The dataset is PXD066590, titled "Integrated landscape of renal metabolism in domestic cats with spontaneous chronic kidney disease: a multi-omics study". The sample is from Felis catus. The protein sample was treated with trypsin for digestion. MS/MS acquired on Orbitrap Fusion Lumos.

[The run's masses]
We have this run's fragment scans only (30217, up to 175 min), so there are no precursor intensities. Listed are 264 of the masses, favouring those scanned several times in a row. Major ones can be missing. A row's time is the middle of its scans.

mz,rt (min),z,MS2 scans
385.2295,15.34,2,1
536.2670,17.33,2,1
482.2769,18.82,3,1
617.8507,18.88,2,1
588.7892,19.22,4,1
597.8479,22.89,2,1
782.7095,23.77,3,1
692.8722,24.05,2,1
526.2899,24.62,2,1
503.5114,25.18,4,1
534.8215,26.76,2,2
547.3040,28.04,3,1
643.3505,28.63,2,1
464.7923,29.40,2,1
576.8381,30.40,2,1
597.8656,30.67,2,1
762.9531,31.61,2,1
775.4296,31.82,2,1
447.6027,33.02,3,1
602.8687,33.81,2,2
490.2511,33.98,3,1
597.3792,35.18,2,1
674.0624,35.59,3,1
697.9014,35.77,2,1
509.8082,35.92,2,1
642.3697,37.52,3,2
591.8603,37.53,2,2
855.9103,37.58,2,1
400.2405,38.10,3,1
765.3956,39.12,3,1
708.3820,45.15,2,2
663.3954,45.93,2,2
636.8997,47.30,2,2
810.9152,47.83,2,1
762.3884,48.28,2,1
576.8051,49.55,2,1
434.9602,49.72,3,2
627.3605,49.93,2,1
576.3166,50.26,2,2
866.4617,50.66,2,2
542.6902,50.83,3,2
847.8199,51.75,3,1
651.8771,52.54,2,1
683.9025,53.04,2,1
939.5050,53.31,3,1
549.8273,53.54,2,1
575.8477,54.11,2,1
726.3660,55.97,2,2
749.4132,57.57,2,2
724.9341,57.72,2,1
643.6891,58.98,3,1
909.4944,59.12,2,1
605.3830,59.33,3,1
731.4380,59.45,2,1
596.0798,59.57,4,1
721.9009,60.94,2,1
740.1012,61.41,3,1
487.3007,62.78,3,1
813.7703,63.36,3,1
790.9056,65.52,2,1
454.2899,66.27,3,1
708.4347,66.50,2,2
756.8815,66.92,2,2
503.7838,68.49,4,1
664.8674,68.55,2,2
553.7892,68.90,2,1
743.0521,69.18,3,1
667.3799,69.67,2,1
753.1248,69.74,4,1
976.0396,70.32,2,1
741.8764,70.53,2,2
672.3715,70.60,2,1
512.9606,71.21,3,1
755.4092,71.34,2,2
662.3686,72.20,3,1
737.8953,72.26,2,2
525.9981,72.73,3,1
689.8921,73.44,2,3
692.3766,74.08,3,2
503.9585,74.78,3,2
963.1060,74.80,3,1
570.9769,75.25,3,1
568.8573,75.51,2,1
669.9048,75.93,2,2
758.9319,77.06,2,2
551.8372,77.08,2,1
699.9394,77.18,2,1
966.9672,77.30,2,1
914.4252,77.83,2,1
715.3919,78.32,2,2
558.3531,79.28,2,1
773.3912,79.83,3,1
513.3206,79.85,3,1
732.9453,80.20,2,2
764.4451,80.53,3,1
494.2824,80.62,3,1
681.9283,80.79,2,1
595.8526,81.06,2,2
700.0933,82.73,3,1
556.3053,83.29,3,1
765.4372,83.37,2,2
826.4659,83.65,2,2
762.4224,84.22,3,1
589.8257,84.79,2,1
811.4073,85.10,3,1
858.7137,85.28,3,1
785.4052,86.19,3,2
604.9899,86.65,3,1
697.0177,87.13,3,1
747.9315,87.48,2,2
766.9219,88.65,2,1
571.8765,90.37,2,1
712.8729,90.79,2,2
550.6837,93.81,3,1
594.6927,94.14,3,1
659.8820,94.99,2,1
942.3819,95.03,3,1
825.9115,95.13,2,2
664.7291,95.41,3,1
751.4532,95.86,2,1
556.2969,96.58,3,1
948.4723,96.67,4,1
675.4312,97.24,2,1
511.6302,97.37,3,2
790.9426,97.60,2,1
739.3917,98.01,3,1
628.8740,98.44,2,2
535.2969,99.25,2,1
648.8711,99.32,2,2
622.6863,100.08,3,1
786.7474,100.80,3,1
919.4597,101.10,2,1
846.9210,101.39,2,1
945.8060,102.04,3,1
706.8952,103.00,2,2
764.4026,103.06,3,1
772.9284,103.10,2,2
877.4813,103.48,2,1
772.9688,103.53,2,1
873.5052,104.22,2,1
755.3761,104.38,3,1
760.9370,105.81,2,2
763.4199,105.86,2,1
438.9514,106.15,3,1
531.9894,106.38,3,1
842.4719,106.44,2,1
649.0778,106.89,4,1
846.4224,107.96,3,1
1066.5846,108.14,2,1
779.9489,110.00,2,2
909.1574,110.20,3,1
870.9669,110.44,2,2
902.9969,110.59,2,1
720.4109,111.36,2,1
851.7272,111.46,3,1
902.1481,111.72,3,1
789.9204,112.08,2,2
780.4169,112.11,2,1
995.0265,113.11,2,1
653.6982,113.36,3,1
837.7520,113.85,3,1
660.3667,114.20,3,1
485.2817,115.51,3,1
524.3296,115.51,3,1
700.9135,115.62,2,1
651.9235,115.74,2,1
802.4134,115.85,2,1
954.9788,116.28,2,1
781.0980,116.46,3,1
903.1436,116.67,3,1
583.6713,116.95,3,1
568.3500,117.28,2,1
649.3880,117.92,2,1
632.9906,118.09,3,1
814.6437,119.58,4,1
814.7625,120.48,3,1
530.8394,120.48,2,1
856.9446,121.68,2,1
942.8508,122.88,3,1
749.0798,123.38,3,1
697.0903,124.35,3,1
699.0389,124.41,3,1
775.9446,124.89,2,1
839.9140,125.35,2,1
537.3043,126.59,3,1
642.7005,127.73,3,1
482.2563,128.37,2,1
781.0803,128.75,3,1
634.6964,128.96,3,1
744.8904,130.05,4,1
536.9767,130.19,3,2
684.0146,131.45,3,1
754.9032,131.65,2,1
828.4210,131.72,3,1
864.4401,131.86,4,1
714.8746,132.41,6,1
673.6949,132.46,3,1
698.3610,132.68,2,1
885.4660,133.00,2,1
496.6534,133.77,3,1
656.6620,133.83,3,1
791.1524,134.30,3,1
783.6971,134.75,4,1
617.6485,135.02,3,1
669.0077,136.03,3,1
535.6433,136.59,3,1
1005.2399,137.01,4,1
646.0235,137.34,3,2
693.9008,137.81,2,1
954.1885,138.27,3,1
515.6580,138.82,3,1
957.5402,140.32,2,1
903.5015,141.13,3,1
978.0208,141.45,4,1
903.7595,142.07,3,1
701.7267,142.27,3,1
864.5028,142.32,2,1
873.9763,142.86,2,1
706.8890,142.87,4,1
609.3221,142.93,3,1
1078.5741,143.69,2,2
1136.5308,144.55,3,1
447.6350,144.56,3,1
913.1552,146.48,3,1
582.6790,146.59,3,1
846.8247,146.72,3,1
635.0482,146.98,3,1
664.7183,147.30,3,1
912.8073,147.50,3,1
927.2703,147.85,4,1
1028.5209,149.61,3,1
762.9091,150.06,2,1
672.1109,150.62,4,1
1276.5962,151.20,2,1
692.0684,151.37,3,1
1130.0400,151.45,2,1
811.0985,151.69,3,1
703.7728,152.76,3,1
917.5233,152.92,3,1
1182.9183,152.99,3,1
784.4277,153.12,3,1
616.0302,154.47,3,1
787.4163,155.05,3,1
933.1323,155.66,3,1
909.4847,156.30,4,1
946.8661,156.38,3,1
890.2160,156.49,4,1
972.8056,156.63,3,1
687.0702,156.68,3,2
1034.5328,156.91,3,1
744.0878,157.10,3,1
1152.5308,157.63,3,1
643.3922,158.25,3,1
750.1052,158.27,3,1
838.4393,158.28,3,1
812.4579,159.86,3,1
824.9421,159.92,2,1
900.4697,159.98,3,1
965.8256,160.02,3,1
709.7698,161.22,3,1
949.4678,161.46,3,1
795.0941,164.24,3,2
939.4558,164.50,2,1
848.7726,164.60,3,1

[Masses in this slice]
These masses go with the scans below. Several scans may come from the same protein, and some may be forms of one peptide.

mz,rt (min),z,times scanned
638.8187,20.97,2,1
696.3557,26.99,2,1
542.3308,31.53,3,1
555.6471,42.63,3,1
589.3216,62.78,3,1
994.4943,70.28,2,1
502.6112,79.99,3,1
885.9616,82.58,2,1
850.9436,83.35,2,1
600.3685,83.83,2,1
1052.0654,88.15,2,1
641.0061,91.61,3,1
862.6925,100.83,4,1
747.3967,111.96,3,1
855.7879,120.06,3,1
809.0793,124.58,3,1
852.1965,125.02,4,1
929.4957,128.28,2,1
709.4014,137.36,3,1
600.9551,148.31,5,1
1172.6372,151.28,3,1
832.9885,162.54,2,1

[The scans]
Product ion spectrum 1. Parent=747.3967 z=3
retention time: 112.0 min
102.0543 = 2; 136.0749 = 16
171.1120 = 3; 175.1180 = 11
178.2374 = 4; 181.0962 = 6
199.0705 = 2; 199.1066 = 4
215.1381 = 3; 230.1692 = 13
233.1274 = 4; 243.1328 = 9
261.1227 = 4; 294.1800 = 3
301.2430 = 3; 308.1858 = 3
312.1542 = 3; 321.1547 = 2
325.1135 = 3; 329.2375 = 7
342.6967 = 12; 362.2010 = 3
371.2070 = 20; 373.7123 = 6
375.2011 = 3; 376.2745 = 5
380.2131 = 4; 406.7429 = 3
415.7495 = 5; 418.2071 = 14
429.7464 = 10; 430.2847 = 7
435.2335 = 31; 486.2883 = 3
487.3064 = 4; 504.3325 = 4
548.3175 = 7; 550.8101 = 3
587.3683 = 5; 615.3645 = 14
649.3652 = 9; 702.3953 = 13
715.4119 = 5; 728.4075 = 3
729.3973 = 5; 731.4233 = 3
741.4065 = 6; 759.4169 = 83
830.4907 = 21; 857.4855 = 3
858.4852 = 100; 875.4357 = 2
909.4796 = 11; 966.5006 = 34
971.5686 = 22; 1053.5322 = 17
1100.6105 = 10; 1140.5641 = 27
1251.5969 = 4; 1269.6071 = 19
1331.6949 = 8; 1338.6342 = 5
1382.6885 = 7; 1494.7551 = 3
Matches:
- (+229.16)-VTGQSGVIESSGYPTLPYR (near certain, 99%)
Peak annotations:
m/z 102.0543: imm. E
m/z 136.0749: imm. Y
m/z 171.1120: internal-PT-CO
m/z 175.1180: y1
m/z 181.0962: internal-PT-H2O
m/z 199.1066: internal-PT
m/z 215.1381: internal-TL
m/z 230.1692: intact tag
m/z 233.1274: internal-YP-CO
m/z 243.1328: internal-IE
m/z 261.1227: internal-YP
m/z 301.2430: a1
m/z 321.1547: y2-NH3
m/z 329.2375: b1
m/z 373.7123: y6++
m/z 418.2071: y3-NH3
m/z 430.2847: b2
m/z 435.2335: y3
m/z 487.3064: b3
m/z 548.3175: y4
m/z 587.3683: a4
m/z 615.3645: b4
m/z 649.3652: y5
m/z 702.3953: b5
m/z 728.4075: y6-H2O
m/z 729.3973: y6-NH3
m/z 731.4233: a6
m/z 759.4169: b6
m/z 830.4907: a7
m/z 858.4852: b7
m/z 909.4796: y7
m/z 966.5006: y8
m/z 971.5686: b8
m/z 1053.5322: y9
m/z 1100.6105: b9
m/z 1140.5641: y10
m/z 1251.5969: y11-H2O
m/z 1269.6071: y11
m/z 1331.6949: b12
m/z 1382.6885: y12
m/z 1494.7551: b13

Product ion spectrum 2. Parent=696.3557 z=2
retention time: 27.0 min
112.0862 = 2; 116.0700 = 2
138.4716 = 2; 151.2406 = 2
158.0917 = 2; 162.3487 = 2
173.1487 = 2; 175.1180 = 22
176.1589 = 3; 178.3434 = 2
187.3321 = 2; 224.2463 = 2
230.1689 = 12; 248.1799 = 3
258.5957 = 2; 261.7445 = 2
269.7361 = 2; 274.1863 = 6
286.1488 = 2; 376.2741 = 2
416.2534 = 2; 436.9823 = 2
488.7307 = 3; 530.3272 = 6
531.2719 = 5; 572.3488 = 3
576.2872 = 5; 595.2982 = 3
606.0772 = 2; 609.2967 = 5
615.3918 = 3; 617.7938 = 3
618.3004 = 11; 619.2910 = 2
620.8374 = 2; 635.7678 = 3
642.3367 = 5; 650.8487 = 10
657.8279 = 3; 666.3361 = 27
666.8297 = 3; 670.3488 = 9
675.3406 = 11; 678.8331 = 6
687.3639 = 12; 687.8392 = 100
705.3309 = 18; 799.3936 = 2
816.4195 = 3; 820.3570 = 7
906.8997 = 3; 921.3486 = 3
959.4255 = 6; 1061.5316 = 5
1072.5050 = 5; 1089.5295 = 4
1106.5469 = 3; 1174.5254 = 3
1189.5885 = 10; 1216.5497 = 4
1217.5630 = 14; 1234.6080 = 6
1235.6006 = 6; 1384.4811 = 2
Matches:
- (+229.16)-WRDEC(+57.02)LQR (near certain, 99%)
Peak annotations:
m/z 112.0862: imm. R-NH3
m/z 158.0917: y1-NH3
m/z 175.1180: y1
m/z 230.1689: intact tag
m/z 286.1488: y2-NH3
m/z 416.2534: b1
m/z 488.7307: b5++
m/z 572.3488: b2
m/z 576.2872: y4
m/z 609.2967: b7++
m/z 670.3488: b3-NH3
m/z 687.3639: b3
m/z 687.8392: precursor-NH3++
m/z 705.3309: y5
m/z 799.3936: b4-NH3
m/z 816.4195: b4
m/z 820.3570: y6
m/z 959.4255: b5-NH3
m/z 1061.5316: a6
m/z 1072.5050: b6-NH3
m/z 1089.5295: b6

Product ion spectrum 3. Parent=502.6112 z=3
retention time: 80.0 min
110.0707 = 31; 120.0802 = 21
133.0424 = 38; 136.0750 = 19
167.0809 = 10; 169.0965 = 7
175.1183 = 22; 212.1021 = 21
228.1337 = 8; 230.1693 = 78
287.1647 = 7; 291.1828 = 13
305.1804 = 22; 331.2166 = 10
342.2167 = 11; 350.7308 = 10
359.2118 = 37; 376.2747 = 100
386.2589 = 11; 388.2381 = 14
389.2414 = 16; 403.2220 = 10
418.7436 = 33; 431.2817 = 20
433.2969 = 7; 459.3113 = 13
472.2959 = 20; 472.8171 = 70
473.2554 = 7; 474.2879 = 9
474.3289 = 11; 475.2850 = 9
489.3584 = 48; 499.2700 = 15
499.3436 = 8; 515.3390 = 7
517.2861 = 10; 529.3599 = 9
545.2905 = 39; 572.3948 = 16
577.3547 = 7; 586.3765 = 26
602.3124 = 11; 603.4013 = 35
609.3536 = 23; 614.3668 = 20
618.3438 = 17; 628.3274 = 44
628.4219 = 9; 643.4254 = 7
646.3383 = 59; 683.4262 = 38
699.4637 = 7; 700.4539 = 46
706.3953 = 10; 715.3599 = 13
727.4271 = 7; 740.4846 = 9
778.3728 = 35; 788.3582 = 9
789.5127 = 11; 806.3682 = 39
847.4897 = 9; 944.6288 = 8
Matches:
- (+229.16)-EWTC(+57.02)PNLK(+229.16) (near certain, 99%)
Peak annotations:
m/z 133.0424: imm. C(cam)
m/z 212.1021: internal-PN
m/z 228.1337: internal-NL
m/z 230.1693: intact tag
m/z 331.2166: a1
m/z 342.2167: y4-NH3++
m/z 350.7308: y4++
m/z 359.2118: b1
m/z 376.2747: y1
m/z 489.3584: y2
m/z 545.2905: b2
m/z 586.3765: y3-NH3
m/z 603.4013: y3
m/z 618.3438: a3
m/z 628.3274: b3-H2O
m/z 646.3383: b3
m/z 683.4262: y4-NH3
m/z 700.4539: y4
m/z 778.3728: a4
m/z 788.3582: b4-H2O
m/z 806.3682: b4

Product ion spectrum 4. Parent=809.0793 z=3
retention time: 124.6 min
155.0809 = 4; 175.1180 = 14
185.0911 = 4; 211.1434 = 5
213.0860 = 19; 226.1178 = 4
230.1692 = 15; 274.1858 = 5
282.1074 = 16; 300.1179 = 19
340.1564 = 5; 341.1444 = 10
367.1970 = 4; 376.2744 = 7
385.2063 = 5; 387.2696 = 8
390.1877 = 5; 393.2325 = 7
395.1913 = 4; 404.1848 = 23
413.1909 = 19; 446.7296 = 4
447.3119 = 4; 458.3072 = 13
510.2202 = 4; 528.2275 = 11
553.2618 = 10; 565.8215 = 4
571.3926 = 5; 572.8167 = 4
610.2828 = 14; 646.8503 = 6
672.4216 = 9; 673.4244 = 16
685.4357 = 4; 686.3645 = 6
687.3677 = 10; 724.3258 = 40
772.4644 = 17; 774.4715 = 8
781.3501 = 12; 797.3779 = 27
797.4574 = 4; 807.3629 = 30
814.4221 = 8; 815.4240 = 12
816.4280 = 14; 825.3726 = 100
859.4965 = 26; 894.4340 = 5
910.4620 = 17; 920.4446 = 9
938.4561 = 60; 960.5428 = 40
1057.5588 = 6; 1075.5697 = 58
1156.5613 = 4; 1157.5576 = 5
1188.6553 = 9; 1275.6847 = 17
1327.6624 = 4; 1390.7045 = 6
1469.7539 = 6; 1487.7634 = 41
Matches:
- (+229.16)-YC(+57.02)GNTIPDSIDTSSNIALVR (near certain, 99%)
Peak annotations:
m/z 175.1180: y1
m/z 185.0911: internal-PD-CO
m/z 211.1434: internal-IP
m/z 213.0860: internal-PD
m/z 230.1692: intact tag
m/z 274.1858: y2
m/z 282.1074: internal-PDS-H2O
m/z 300.1179: internal-PDS
m/z 387.2696: y3
m/z 393.2325: b1
m/z 458.3072: y4
m/z 528.2275: internal-PDSID
m/z 553.2618: b2
m/z 571.3926: y5
m/z 610.2828: b3
m/z 685.4357: y6
m/z 724.3258: b4
m/z 772.4644: y7
m/z 797.3779: a5
m/z 807.3629: b5-H2O
m/z 825.3726: b5
m/z 859.4965: y8
m/z 910.4620: a6
m/z 920.4446: b6-H2O
m/z 938.4561: b6
m/z 960.5428: y9
m/z 1057.5588: y10-H2O
m/z 1075.5697: y10
m/z 1188.6553: y11
m/z 1275.6847: y12
m/z 1390.7045: y13
m/z 1469.7539: y14-H2O
m/z 1487.7634: y14

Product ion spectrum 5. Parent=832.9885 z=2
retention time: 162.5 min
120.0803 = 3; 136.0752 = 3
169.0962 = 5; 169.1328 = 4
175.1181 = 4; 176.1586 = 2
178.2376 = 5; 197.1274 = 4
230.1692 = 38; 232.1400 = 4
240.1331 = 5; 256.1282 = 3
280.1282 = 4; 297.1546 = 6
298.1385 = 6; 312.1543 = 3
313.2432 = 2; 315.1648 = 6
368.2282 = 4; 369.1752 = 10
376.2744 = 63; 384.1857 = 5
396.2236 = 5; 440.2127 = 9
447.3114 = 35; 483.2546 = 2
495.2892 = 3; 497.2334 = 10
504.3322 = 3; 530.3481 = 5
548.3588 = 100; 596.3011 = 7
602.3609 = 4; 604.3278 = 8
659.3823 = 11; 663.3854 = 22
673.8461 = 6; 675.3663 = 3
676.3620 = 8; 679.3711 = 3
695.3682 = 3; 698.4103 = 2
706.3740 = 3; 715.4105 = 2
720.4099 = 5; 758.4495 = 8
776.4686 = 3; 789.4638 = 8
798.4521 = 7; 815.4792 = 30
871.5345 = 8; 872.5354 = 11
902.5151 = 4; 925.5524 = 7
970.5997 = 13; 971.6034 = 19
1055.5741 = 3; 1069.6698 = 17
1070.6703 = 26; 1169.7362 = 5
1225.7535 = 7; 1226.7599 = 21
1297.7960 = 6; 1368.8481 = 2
Matches:
- (+42.01)-ASPAAGVVVIVGSGLIGR (near certain, 99%)
Peak annotations:
m/z 175.1181: y1
m/z 232.1400: y2
m/z 280.1282: b3-H2O
m/z 298.1385: b3
m/z 369.1752: b4
m/z 440.2127: b5
m/z 497.2334: b6
m/z 596.3011: b7
m/z 602.3609: y6
m/z 659.3823: y7
m/z 695.3682: b8
m/z 758.4495: y8
m/z 776.4686: y17++
m/z 871.5345: y9
m/z 970.5997: y10
m/z 1069.6698: y11
m/z 1225.7535: y13

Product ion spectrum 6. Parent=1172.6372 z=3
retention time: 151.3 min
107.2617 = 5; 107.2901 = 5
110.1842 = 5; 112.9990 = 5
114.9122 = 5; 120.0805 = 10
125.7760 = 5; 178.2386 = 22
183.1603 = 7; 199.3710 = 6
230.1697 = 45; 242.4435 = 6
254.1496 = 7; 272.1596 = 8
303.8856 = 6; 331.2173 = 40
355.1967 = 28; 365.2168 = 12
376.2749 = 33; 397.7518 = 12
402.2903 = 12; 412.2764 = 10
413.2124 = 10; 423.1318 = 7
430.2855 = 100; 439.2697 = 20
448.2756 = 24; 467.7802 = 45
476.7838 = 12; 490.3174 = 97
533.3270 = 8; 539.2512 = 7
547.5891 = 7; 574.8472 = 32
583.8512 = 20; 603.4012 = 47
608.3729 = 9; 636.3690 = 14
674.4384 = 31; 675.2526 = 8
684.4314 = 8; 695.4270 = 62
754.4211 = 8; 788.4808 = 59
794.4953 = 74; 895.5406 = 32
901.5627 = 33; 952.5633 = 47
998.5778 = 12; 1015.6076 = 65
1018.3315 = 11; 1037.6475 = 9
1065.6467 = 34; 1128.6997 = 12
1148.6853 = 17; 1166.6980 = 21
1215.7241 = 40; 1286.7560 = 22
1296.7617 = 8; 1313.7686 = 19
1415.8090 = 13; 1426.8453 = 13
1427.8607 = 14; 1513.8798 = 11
Matches:
- (+229.16)-TVPPAVTGITFLSGGQSEEEASINLNAINK(+229.16) (near certain, 99%)
Peak annotations:
m/z 120.0805: imm. F
m/z 230.1697: intact tag
m/z 254.1496: internal-AVT-H2O
m/z 272.1596: internal-AVT
m/z 331.2173: b1
m/z 365.2168: internal-VPPA
m/z 376.2749: y1
m/z 402.2903: a2
m/z 412.2764: b2-H2O
m/z 413.2124: internal-NLNA
m/z 430.2855: b2
m/z 490.3174: y2
m/z 603.4012: y3
m/z 674.4384: y4
m/z 695.4270: b5
m/z 788.4808: y5
m/z 794.4953: b6
m/z 895.5406: b7
m/z 901.5627: y6
m/z 952.5633: b8
m/z 998.5778: y7-NH3
m/z 1015.6076: y7
m/z 1037.6475: a9
m/z 1065.6467: b9
m/z 1128.6997: y8
m/z 1148.6853: b10-H2O
m/z 1166.6980: b10
m/z 1215.7241: y9
m/z 1286.7560: y10
m/z 1313.7686: b11
m/z 1415.8090: y11
m/z 1426.8453: b12
m/z 1427.8607: b12 isotope
m/z 1513.8798: b13

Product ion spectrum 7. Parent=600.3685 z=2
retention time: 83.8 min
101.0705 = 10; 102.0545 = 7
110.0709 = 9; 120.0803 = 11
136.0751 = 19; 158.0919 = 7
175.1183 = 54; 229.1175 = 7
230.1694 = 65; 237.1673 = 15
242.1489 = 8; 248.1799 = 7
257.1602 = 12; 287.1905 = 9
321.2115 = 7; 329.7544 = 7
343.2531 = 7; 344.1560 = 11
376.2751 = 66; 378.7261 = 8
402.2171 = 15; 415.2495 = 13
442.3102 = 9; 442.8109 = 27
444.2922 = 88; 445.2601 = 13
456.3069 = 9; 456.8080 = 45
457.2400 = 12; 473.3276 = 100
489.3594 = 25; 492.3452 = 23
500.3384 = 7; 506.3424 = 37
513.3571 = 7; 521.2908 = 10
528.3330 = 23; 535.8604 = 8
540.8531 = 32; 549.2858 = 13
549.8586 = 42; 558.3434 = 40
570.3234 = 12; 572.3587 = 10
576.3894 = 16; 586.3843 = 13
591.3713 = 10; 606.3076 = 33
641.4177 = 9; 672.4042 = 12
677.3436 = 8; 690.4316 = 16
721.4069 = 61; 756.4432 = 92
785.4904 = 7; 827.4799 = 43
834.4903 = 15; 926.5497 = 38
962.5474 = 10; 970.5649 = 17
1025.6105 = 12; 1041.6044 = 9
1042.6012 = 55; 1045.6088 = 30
Matches:
- (+229.16)-GQILDAVVR (near certain, 99%)
Peak annotations:
m/z 101.0705: imm. Q
m/z 158.0919: y1-NH3
m/z 175.1183: y1
m/z 230.1694: intact tag
m/z 257.1602: y2-NH3
m/z 287.1905: b1
m/z 415.2495: b2
m/z 444.2922: y4
m/z 500.3384: a3
m/z 528.3330: b3
m/z 641.4177: b4
m/z 672.4042: y6
m/z 756.4432: b5
m/z 785.4904: y7
m/z 827.4799: b6
m/z 926.5497: b7
m/z 1025.6105: b8

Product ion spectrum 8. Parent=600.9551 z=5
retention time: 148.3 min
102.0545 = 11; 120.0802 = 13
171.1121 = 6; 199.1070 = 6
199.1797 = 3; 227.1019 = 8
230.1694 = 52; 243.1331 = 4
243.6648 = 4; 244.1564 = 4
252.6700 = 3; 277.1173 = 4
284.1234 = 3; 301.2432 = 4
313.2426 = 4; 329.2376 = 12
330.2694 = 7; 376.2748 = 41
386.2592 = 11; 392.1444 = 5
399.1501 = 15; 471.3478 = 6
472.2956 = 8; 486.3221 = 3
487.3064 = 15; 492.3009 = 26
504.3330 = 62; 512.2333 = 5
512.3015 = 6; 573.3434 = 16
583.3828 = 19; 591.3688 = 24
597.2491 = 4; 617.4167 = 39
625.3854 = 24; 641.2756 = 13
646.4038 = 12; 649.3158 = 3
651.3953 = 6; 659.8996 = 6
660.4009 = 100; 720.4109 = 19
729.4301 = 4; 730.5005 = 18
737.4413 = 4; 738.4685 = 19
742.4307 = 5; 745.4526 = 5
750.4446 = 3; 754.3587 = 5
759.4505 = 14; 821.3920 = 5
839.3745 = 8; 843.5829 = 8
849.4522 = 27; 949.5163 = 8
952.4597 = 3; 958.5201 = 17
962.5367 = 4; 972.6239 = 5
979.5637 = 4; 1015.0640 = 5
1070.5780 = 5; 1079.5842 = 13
Matches:
- (+229.16)-VYVEELK(+229.16)PTPEGDLEILLQK(+229.16) (near certain, 99%)
Peak annotations:
m/z 102.0545: imm. E
m/z 171.1121: internal-PT-CO
m/z 199.1070: internal-PT
m/z 227.1019: internal-PE
m/z 230.1694: intact tag
m/z 243.1331: internal-EL
m/z 244.1564: y2-NH3++
m/z 252.6700: y2++
m/z 284.1234: internal-PEG
m/z 301.2432: a1
m/z 329.2376: b1
m/z 376.2748: y1
m/z 399.1501: internal-PEGD
m/z 471.3478: internal-LK(+229.16)
m/z 486.3221: y2-H2O
m/z 487.3064: y2-NH3
m/z 492.3009: b2
m/z 504.3330: y2
m/z 512.2333: internal-PEGDL
m/z 591.3688: b3
m/z 597.2491: internal-PTPEGD
m/z 617.4167: y3
m/z 641.2756: internal-PEGDLE
m/z 651.3953: b7-H2O++
m/z 660.4009: b7++
m/z 720.4109: b4
m/z 729.4301: internal-EELK(+229.16)
m/z 730.5005: y4
m/z 742.4307: y11++
m/z 750.4446: b9-H2O++
m/z 759.4505: b9++
m/z 843.5829: y5
m/z 849.4522: b5
m/z 949.5163: b13-H2O++
m/z 958.5201: b13++
m/z 962.5367: b6
m/z 972.6239: y6
m/z 1015.0640: b14++
m/z 1070.5780: b15-H2O++
m/z 1079.5842: b15++

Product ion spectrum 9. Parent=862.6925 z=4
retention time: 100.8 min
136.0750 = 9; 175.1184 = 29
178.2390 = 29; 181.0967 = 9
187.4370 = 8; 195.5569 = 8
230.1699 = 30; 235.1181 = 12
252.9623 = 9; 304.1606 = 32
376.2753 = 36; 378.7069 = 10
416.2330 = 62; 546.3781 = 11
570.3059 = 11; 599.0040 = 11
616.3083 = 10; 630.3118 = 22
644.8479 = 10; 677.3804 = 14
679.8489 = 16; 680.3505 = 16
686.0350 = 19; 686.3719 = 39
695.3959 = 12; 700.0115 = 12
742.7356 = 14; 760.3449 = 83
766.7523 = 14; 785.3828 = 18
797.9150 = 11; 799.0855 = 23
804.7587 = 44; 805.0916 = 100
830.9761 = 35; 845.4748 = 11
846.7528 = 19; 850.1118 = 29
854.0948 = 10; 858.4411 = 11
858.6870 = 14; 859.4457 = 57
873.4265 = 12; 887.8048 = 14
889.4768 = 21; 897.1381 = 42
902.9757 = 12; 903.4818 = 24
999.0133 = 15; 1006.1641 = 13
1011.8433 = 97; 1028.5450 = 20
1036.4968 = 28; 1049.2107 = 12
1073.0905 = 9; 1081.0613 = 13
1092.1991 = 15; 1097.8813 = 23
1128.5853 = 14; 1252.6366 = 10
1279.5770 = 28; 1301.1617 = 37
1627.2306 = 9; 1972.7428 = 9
Matches:
- (+229.16)-ADFREPNAEVPRPIPHIGADYIPTEEER (very likely, 90%)
Peak annotations:
m/z 136.0750: imm. Y
m/z 175.1184: y1
m/z 230.1699: intact tag
m/z 304.1606: y2
m/z 416.2330: b2
m/z 570.3059: b13+++
m/z 630.3118: b9++
m/z 679.8489: b10++
m/z 680.3505: b10++ isotope
m/z 686.0350: b16+++
m/z 686.3719: b16+++ isotope
m/z 742.7356: b18+++
m/z 760.3449: y6
m/z 797.9150: b12-NH3++
m/z 804.7587: b20+++
m/z 805.0916: b20+++ isotope
m/z 858.4411: precursor-NH3++++
m/z 858.6870: precursor-NH3++++ isotope
m/z 873.4265: y7
m/z 902.9757: b14-NH3++
m/z 903.4818: b14-NH3++ isotope
m/z 1028.5450: b16++
m/z 1036.4968: y8
m/z 1279.5770: y11

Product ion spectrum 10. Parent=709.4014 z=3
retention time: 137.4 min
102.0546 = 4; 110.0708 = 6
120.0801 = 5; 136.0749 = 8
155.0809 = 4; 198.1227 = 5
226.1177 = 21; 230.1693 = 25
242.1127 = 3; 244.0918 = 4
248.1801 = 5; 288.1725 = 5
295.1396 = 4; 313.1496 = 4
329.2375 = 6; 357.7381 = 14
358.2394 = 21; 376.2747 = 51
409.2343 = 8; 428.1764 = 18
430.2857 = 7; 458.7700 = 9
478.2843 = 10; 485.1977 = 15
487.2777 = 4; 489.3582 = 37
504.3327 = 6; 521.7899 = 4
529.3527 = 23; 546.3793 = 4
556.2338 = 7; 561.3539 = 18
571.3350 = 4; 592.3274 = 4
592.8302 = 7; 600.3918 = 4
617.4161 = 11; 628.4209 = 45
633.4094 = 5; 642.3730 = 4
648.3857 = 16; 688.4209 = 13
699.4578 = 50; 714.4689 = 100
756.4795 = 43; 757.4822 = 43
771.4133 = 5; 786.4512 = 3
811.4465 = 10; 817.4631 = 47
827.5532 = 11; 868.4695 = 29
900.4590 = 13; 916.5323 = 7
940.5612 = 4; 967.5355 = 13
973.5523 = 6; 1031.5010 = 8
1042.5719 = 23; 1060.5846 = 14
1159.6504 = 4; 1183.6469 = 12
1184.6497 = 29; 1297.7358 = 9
Matches:
- (+229.16)-TFPLEVGSVVGYSGQK(+229.16) (near certain, 99%)
Peak annotations:
m/z 102.0546: imm. E
m/z 120.0801: imm. F
m/z 136.0749: imm. Y
m/z 230.1693: intact tag
m/z 376.2747: y1
m/z 478.2843: b2
m/z 504.3327: y2
m/z 561.3539: y3
m/z 648.3857: y4
m/z 688.4209: b4
m/z 811.4465: y5
m/z 817.4631: b5
m/z 868.4695: y6
m/z 916.5323: b6
m/z 967.5355: y7
m/z 973.5523: b7
m/z 1042.5719: b8-H2O
m/z 1060.5846: b8
m/z 1159.6504: b9
m/z 1297.7358: b11-H2O

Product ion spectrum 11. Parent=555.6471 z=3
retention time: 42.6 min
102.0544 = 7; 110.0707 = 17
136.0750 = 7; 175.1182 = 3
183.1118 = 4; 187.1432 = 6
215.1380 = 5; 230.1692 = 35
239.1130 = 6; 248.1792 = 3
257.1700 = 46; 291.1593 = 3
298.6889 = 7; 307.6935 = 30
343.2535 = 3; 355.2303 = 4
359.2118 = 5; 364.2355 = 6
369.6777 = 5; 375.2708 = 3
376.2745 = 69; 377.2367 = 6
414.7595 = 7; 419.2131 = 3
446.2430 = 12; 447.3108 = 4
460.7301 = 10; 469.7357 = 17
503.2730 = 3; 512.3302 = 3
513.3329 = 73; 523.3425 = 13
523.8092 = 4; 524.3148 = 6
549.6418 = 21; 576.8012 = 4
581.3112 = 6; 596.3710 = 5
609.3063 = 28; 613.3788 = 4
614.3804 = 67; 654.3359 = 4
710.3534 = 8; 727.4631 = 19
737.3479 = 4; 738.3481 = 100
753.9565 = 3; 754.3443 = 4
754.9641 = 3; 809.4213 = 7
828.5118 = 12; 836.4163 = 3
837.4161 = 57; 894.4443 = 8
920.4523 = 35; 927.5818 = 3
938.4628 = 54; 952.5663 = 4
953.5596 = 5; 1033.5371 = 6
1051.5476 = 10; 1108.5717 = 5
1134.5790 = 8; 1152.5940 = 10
Matches:
- (+229.16)-ESYEVTLTHK(+229.16) (near certain, 99%)
Peak annotations:
m/z 102.0544: imm. E
m/z 110.0707: imm. H
m/z 136.0750: imm. Y
m/z 187.1432: internal-TL-CO
m/z 215.1380: internal-TL
m/z 230.1692: intact tag
m/z 239.1130: internal-TH
m/z 257.1700: y2++
m/z 298.6889: y3-H2O++
m/z 307.6935: y3++
m/z 355.2303: y4-H2O++
m/z 359.2118: b1
m/z 364.2355: y4++
m/z 376.2745: y1
m/z 414.7595: y5++
m/z 446.2430: b2
m/z 513.3329: y2
m/z 549.6418: precursor-H2O+++
m/z 581.3112: a3
m/z 596.3710: y3-H2O
m/z 609.3063: b3
m/z 614.3804: y3
m/z 710.3534: a4
m/z 727.4631: y4
m/z 738.3481: b4
m/z 809.4213: a5
m/z 828.5118: y5
m/z 837.4161: b5
m/z 920.4523: b6-H2O
m/z 927.5818: y6
m/z 938.4628: b6
m/z 1033.5371: b7-H2O
m/z 1051.5476: b7
m/z 1134.5790: b8-H2O
m/z 1152.5940: b8

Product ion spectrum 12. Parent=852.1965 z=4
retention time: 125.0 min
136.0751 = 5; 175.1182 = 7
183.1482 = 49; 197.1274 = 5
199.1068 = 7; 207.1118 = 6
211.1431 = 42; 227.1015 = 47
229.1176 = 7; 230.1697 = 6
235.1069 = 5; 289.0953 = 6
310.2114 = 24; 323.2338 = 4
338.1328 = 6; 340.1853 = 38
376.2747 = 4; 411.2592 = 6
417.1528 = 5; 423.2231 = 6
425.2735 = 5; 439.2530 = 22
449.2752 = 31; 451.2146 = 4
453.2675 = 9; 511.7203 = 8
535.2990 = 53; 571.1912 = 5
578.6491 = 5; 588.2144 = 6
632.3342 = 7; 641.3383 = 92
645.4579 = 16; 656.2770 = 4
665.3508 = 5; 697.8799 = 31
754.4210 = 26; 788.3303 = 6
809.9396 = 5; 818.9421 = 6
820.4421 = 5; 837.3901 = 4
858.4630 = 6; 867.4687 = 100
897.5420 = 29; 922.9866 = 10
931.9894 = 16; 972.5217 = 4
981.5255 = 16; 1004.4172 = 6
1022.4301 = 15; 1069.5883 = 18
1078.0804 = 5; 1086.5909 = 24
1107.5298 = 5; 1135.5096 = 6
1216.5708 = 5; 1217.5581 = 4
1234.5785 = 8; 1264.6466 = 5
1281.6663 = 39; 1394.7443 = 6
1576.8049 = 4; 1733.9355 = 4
Matches:
- YASIC(+57.02)QQNGIVPIVEPEILPDGDHDLK(+229.16)R (near certain, 99%)
Peak annotations:
m/z 136.0751: imm. Y
m/z 175.1182: y1
m/z 183.1482: internal-PI-CO
m/z 197.1274: internal-VP
m/z 199.1068: internal-EP-CO
m/z 207.1118: a2
m/z 211.1431: internal-PI
m/z 227.1015: internal-EP
m/z 229.1176: internal-VE
m/z 230.1697: intact tag
m/z 235.1069: b2
m/z 289.0953: internal-C(+57.02)Q
m/z 310.2114: internal-IVP
m/z 323.2338: y3++
m/z 340.1853: internal-PEI
m/z 417.1528: internal-C(+57.02)QQ
m/z 439.2530: internal-PIVE
m/z 449.2752: y5++
m/z 453.2675: internal-PEIL
m/z 535.2990: y7++
m/z 578.6491: y13+++
m/z 632.3342: y9-H2O++
m/z 641.3383: y9++
m/z 645.4579: y3
m/z 665.3508: internal-PIVEPE
m/z 697.8799: y10++
m/z 754.4210: y11++
m/z 809.9396: y12-H2O++
m/z 818.9421: y12++
m/z 858.4630: y13-H2O++
m/z 867.4687: y13++
m/z 897.5420: y5
m/z 922.9866: y14-H2O++
m/z 931.9894: y14++
m/z 972.5217: y15-H2O++
m/z 981.5255: y15++
m/z 1004.4172: b9-H2O
m/z 1022.4301: b9
m/z 1069.5883: y7
m/z 1078.0804: y17-NH3++
m/z 1086.5909: y17++
m/z 1135.5096: b10
m/z 1216.5708: b11-H2O
m/z 1217.5581: b11-NH3
m/z 1234.5785: b11
m/z 1264.6466: y9-NH3
m/z 1281.6663: y9
m/z 1394.7443: y10
m/z 1733.9355: y13

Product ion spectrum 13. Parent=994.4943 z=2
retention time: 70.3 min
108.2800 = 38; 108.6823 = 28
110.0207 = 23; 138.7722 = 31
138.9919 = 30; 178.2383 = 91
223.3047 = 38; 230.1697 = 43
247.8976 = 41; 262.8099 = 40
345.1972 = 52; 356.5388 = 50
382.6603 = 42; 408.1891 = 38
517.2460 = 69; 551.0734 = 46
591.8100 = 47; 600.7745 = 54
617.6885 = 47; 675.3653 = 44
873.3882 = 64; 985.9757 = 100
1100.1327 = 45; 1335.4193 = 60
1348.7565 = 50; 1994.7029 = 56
Matches:
- (+229.16)-DGDNNQAQQLAVLC(+57.02)GR (very likely, 90%)
Peak annotations:
m/z 230.1697: intact tag
m/z 345.1972: b1
m/z 517.2460: b3
m/z 675.3653: y6
m/z 873.3882: b6
m/z 985.9757: precursor-NH3++

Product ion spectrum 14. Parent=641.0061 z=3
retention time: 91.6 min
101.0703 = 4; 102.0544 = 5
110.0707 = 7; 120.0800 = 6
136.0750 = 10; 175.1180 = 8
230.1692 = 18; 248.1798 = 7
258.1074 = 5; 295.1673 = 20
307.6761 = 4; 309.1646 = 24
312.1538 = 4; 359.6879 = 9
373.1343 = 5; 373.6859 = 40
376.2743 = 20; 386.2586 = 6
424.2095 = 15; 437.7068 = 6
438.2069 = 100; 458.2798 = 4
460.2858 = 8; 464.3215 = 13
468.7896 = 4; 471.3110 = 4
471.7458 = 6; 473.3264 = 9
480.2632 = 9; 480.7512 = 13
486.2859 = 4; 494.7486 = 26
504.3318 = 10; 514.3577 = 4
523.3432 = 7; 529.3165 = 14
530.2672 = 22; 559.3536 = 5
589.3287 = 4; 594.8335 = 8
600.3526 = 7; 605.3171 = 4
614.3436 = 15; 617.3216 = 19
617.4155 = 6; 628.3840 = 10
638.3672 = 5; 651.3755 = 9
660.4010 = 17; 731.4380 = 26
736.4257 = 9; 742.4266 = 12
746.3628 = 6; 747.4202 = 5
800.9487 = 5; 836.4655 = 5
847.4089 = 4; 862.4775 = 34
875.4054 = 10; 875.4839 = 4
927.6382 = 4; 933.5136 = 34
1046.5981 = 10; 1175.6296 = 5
Matches:
- (+229.16)-YSHEEIAMATVTALR (near certain, 99%)
Peak annotations:
m/z 102.0544: imm. E
m/z 110.0707: imm. H
m/z 136.0750: imm. Y
m/z 175.1180: y1
m/z 230.1692: intact tag
m/z 309.1646: b3++
m/z 373.6859: b4++
m/z 438.2069: b5++
m/z 460.2858: y4
m/z 480.2632: b2
m/z 494.7486: b6++
m/z 530.2672: b7++
m/z 559.3536: y5
m/z 589.3287: a3
m/z 617.3216: b3
m/z 660.4010: y6
m/z 731.4380: y7
m/z 746.3628: b4
m/z 847.4089: a5
m/z 862.4775: y8
m/z 875.4054: b5
m/z 933.5136: y9
m/z 1046.5981: y10
m/z 1175.6296: y11

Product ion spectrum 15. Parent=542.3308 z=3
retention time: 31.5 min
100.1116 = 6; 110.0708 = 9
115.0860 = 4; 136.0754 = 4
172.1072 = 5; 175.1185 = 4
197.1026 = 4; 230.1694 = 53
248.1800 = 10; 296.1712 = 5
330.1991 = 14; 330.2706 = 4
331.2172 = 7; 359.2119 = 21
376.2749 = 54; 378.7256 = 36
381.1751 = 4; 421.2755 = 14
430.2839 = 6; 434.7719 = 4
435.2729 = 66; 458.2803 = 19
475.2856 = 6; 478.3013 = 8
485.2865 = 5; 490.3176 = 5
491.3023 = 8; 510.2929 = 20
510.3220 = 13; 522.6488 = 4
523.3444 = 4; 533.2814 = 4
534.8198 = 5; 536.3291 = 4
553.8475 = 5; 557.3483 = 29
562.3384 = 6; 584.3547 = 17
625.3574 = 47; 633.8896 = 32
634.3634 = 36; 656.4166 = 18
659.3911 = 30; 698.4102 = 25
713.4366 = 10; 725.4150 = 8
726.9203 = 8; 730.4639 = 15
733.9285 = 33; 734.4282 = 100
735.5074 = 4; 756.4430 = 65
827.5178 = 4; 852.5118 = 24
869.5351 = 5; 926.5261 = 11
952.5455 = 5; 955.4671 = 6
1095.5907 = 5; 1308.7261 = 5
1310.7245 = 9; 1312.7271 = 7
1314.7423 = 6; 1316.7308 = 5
Matches:
- (+229.16)-EVVVGRPPADK(+229.16) (near certain, 99%)
Peak annotations:
m/z 230.1694: intact tag
m/z 330.1991: y4++
m/z 331.2172: a1
m/z 359.2119: b1
m/z 376.2749: y1
m/z 378.7256: y5++
m/z 381.1751: internal-PPAD
m/z 430.2839: a2
m/z 435.2729: b6++
m/z 458.2803: b2
m/z 475.2856: b7-NH3++
m/z 485.2865: y7++
m/z 491.3023: y2
m/z 534.8198: y8++
m/z 536.3291: precursor-H2O+++
m/z 557.3483: b3
m/z 562.3384: y3
m/z 584.3547: y9++
m/z 625.3574: b10++
m/z 633.8896: y10++
m/z 656.4166: b4
m/z 659.3911: y4
m/z 713.4366: b5
m/z 756.4430: y5
m/z 852.5118: b6-NH3
m/z 869.5351: b6
m/z 952.5455: y7-NH3

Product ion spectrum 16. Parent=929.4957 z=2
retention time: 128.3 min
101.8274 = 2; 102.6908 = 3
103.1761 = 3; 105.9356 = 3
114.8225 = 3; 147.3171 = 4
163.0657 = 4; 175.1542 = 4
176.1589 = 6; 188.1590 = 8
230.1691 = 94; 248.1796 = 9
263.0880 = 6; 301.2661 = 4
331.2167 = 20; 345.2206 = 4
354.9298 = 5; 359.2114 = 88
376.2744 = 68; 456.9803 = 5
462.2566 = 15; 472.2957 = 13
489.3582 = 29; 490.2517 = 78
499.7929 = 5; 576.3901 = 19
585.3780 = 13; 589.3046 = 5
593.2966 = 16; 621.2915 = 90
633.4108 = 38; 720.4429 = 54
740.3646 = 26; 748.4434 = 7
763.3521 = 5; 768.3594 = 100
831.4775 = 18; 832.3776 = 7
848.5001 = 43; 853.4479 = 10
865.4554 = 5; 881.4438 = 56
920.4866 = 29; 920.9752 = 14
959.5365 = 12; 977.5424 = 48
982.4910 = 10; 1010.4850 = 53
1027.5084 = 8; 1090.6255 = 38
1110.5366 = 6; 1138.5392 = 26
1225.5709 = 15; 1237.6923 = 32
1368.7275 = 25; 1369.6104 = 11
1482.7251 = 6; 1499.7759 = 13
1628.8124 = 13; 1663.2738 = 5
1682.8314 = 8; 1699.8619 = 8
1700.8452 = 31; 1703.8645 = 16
Matches:
- (+229.16)-EMMFLEQSGSLK(+229.16) (near certain, 99%)
Peak annotations:
m/z 230.1691: intact tag
m/z 263.0880: internal-MM
m/z 331.2167: a1
m/z 359.2114: b1
m/z 376.2744: y1
m/z 462.2566: a2
m/z 489.3582: y2
m/z 490.2517: b2
m/z 576.3901: y3
m/z 593.2966: a3
m/z 621.2915: b3
m/z 633.4108: y4
m/z 720.4429: y5
m/z 740.3646: a4
m/z 768.3594: b4
m/z 831.4775: y6-NH3
m/z 848.5001: y6
m/z 853.4479: a5
m/z 881.4438: b5
m/z 920.4866: precursor-H2O++
m/z 920.9752: precursor-NH3++
m/z 959.5365: y7-H2O
m/z 977.5424: y7
m/z 982.4910: a6
m/z 1010.4850: b6
m/z 1090.6255: y8
m/z 1138.5392: b7
m/z 1225.5709: b8
m/z 1237.6923: y9
m/z 1368.7275: y10
m/z 1499.7759: y11

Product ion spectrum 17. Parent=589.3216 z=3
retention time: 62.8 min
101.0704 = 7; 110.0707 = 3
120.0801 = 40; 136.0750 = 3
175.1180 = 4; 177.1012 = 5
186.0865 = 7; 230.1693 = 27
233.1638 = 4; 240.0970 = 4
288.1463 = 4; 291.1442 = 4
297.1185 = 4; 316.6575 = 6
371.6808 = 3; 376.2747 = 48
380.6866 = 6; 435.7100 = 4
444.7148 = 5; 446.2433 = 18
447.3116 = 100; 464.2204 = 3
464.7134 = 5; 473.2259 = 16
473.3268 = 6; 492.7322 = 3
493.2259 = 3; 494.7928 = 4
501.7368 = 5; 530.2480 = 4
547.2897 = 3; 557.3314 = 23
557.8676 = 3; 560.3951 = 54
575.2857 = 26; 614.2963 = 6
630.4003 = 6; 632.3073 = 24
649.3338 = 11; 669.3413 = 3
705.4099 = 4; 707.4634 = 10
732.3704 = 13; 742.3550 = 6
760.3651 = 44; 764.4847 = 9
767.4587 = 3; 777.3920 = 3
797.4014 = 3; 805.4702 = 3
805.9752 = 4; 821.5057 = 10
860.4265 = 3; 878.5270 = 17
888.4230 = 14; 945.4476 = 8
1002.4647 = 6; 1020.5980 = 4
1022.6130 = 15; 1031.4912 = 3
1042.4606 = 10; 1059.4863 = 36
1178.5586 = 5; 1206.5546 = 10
Matches:
- (+229.16)-TDEGQQGGGFLAK(+229.16) (near certain, 99%)
Peak annotations:
m/z 101.0704: imm. Q
m/z 120.0801: imm. F
m/z 186.0865: internal-GQ
m/z 230.1693: intact tag
m/z 376.2747: y1
m/z 446.2433: b2
m/z 447.3116: y2
m/z 547.2897: a3
m/z 560.3951: y3
m/z 575.2857: b3
m/z 614.2963: b4-H2O
m/z 632.3073: b4
m/z 707.4634: y4
m/z 732.3704: a5
m/z 742.3550: b5-H2O
m/z 760.3651: b5
m/z 764.4847: y5
m/z 821.5057: y6
m/z 860.4265: a6
m/z 878.5270: y7
m/z 888.4230: b6
m/z 945.4476: b7
m/z 1002.4647: b8
m/z 1031.4912: a9
m/z 1042.4606: b9-NH3
m/z 1059.4863: b9
m/z 1178.5586: a10
m/z 1206.5546: b10

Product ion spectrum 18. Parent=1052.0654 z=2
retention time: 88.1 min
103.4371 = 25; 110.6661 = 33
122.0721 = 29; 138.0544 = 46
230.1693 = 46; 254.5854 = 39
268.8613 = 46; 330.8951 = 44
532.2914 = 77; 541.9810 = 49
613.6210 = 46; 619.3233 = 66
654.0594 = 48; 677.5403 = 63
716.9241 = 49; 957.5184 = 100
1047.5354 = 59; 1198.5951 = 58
Matches:
- (+229.16)-SSQSPLQVSSTGNELAIR (toss-up, 60%)
Peak annotations:
m/z 230.1693: intact tag
m/z 532.2914: b3
m/z 619.3233: b4
m/z 957.5184: b7
m/z 1047.5354: y10

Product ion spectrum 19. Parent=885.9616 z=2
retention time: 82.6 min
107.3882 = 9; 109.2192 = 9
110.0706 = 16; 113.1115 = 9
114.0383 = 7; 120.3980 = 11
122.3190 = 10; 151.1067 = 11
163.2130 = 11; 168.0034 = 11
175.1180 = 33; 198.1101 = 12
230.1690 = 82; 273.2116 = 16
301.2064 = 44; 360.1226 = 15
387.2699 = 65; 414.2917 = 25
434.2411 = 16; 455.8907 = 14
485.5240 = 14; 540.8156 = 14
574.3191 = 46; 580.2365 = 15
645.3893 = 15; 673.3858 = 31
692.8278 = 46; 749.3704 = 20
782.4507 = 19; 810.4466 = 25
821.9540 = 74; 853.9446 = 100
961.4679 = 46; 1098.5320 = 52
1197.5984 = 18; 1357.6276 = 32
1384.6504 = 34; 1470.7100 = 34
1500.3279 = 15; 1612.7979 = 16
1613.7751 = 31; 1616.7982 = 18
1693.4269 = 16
Matches:
- (+229.16)-ALC(+57.02)VHGIC(+57.02)EDLVR (near certain, 99%)
Peak annotations:
m/z 110.0706: imm. H
m/z 175.1180: y1
m/z 230.1690: intact tag
m/z 273.2116: a1
m/z 301.2064: b1
m/z 387.2699: y3
m/z 414.2917: b2
m/z 434.2411: b6++
m/z 574.3191: b3
m/z 645.3893: a4
m/z 673.3858: b4
m/z 692.8278: b10++
m/z 749.3704: b11++
m/z 782.4507: a5
m/z 810.4466: b5
m/z 961.4679: y8
m/z 1098.5320: y9
m/z 1197.5984: y10
m/z 1357.6276: y11
m/z 1384.6504: b10
m/z 1470.7100: y12

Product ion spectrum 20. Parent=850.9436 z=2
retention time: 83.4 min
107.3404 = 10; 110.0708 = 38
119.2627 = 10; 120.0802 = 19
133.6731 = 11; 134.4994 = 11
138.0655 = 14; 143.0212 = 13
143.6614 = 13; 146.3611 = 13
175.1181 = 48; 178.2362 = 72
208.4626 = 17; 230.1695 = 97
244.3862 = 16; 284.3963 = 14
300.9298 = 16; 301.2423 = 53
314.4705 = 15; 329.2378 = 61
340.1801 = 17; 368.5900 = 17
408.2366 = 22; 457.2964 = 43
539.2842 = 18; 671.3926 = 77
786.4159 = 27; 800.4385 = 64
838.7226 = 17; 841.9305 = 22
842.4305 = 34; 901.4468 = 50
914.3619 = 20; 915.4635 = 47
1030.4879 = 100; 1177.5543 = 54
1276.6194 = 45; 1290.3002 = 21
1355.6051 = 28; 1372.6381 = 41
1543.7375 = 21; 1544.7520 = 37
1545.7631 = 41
Matches:
- (+229.16)-VQVDDDEFVHIR (near certain, 99%)
Peak annotations:
m/z 110.0708: imm. H
m/z 120.0802: imm. F
m/z 175.1181: y1
m/z 230.1695: intact tag
m/z 301.2423: a1
m/z 329.2378: b1
m/z 408.2366: y3-NH3
m/z 457.2964: b2
m/z 671.3926: b4
m/z 786.4159: b5
m/z 800.4385: y6
m/z 841.9305: precursor-H2O++
m/z 842.4305: precursor-NH3++
m/z 901.4468: b6
m/z 915.4635: y7
m/z 1030.4879: b7
m/z 1177.5543: b8
m/z 1276.6194: b9
m/z 1355.6051: y11-NH3
m/z 1372.6381: y11

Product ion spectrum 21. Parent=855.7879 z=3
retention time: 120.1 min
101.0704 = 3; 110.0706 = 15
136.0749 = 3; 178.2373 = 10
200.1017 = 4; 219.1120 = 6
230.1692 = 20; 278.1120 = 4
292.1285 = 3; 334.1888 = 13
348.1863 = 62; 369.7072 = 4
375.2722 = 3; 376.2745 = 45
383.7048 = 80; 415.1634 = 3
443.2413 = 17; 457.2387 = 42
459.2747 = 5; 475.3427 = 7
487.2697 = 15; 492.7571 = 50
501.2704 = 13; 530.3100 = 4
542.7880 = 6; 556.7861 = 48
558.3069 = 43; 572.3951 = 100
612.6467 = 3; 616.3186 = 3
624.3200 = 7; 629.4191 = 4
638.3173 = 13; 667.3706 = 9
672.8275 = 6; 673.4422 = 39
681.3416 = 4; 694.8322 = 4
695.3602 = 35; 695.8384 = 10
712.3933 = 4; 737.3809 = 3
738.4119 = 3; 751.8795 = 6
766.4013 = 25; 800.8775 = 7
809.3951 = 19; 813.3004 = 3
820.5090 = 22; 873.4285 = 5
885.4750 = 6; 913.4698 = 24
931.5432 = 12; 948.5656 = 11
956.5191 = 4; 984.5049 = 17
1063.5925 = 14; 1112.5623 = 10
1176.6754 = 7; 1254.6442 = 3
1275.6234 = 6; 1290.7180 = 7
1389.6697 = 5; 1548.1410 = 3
Matches:
- (+229.16)-EGAAHAFAQYNLDQFTPVK(+229.16) (near certain, 98%)
Peak annotations:
m/z 101.0704: imm. Q
m/z 110.0706: imm. H
m/z 136.0749: imm. Y
m/z 200.1017: internal-AQ
m/z 219.1120: internal-AF
m/z 230.1692: intact tag
m/z 278.1120: internal-YN
m/z 292.1285: internal-QY
m/z 348.1863: b5++
m/z 376.2745: y1
m/z 383.7048: b6++
m/z 457.2387: b7++
m/z 459.2747: a3
m/z 475.3427: y2
m/z 487.2697: b3
m/z 492.7571: b8++
m/z 530.3100: a4
m/z 556.7861: b9++
m/z 558.3069: b4
m/z 572.3951: y3
m/z 638.3173: b10++
m/z 667.3706: a5
m/z 673.4422: y4
m/z 695.3602: b5
m/z 738.4119: a6
m/z 751.8795: b12++
m/z 766.4013: b6
m/z 800.8775: b13-NH3++
m/z 809.3951: b13++
m/z 820.5090: y5
m/z 873.4285: b14++
m/z 885.4750: a7
m/z 913.4698: b7
m/z 931.5432: y6-NH3
m/z 948.5656: y6
m/z 984.5049: b8
m/z 1063.5925: y7
m/z 1112.5623: b9
m/z 1176.6754: y8
m/z 1275.6234: b10
m/z 1290.7180: y9
m/z 1389.6697: b11

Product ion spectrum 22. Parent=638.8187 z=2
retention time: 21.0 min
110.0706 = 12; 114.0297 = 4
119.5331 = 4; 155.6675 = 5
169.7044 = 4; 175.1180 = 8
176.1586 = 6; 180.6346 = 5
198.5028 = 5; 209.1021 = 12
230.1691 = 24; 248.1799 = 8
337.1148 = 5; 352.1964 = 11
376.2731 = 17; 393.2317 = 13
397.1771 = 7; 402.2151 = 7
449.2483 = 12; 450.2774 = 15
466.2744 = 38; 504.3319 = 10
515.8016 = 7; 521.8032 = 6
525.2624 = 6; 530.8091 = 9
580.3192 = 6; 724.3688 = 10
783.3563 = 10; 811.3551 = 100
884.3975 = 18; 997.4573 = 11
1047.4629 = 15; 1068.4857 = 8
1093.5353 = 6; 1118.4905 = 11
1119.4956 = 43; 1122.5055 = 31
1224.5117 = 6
Matches:
- (+229.16)-YC(+57.02)GSNPPPR (near certain, 99%)
Peak annotations:
m/z 175.1180: y1
m/z 230.1691: intact tag
m/z 352.1964: y3-NH3
m/z 393.2317: b1
m/z 449.2483: y4-NH3
m/z 466.2744: y4
m/z 525.2624: a2
m/z 580.3192: y5
m/z 724.3688: y7
m/z 783.3563: a5
m/z 811.3551: b5
m/z 884.3975: y8

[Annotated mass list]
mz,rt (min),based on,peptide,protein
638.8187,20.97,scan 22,(+229.16)-YC(+57.02)GSNPPPR,CUBN
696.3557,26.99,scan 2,(+229.16)-WRDEC(+57.02)LQR,CRYL1
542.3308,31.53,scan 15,(+229.16)-EVVVGRPPADK(+229.16),ATL3
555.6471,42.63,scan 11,(+229.16)-ESYEVTLTHK(+229.16),OCIAD1
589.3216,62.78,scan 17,(+229.16)-TDEGQQGGGFLAK(+229.16),CUBN
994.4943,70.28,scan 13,(+229.16)-DGDNNQAQQLAVLC(+57.02)GR,CUBN
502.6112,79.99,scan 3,(+229.16)-EWTC(+57.02)PNLK(+229.16),FAM120A
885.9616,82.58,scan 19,(+229.16)-ALC(+57.02)VHGIC(+57.02)EDLVR,CUBN
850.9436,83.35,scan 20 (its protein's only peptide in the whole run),(+229.16)-VQVDDDEFVHIR,CSTB (rests on one peptide)
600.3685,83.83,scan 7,(+229.16)-GQILDAVVR,COMT
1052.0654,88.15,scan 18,(+229.16)-SSQSPLQVSSTGNELAIR (uncertain),"CUBN, if the peptide is right"
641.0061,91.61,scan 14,(+229.16)-YSHEEIAMATVTALR,ALDOA
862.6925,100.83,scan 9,(+229.16)-ADFREPNAEVPRPIPHIGADYIPTEEER,OCIAD1
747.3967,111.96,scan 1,(+229.16)-VTGQSGVIESSGYPTLPYR,CUBN
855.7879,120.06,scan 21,(+229.16)-EGAAHAFAQYNLDQFTPVK(+229.16),CAPZA2
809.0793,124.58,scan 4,(+229.16)-YC(+57.02)GNTIPDSIDTSSNIALVR,CUBN
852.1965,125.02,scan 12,YASIC(+57.02)QQNGIVPIVEPEILPDGDHDLK(+229.16)R,ALDOA
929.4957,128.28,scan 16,(+229.16)-EMMFLEQSGSLK(+229.16),CRYL1
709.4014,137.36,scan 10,(+229.16)-TFPLEVGSVVGYSGQK(+229.16),PREP
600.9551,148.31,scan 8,(+229.16)-VYVEELK(+229.16)PTPEGDLEILLQK(+229.16),"LGB of Bos taurus, a contaminant"
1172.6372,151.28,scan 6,(+229.16)-TVPPAVTGITFLSGGQSEEEASINLNAINK(+229.16),ALDOA
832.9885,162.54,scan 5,(+42.01)-ASPAAGVVVIVGSGLIGR,CRYL1

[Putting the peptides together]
- Scans 1, 4, 13, 17, 19 and 22: 6 peptides of Cubilin (CUBN, A0ABI7YTC7). These scans cover residues 220-232, 1120-1128, 1258-1270, 2038-2053, 2337-2355 and 2407-2426 of its 3620 residues. Scan 18 may belong here too.
- Scans 2, 5 and 16: 3 peptides of L-gulonate 3-dehydrogenase (CRYL1, A0ABI7YSW0). These scans cover residues 2-19, 52-63 and 301-308 of its 319 residues.
- Scans 6, 12 and 14: 3 peptides of Fructose-bisphosphate aldolase (ALDOA, A0ABI7ZTN8). These scans cover residues 253-280, 323-337 and 339-368 of its 443 residues.
- Scans 9 and 11: 2 peptides of OCIA domain-containing protein 1 (OCIAD1, A0ABI7W5U7). These scans cover residues 61-88 and 266-275 of its 303 residues.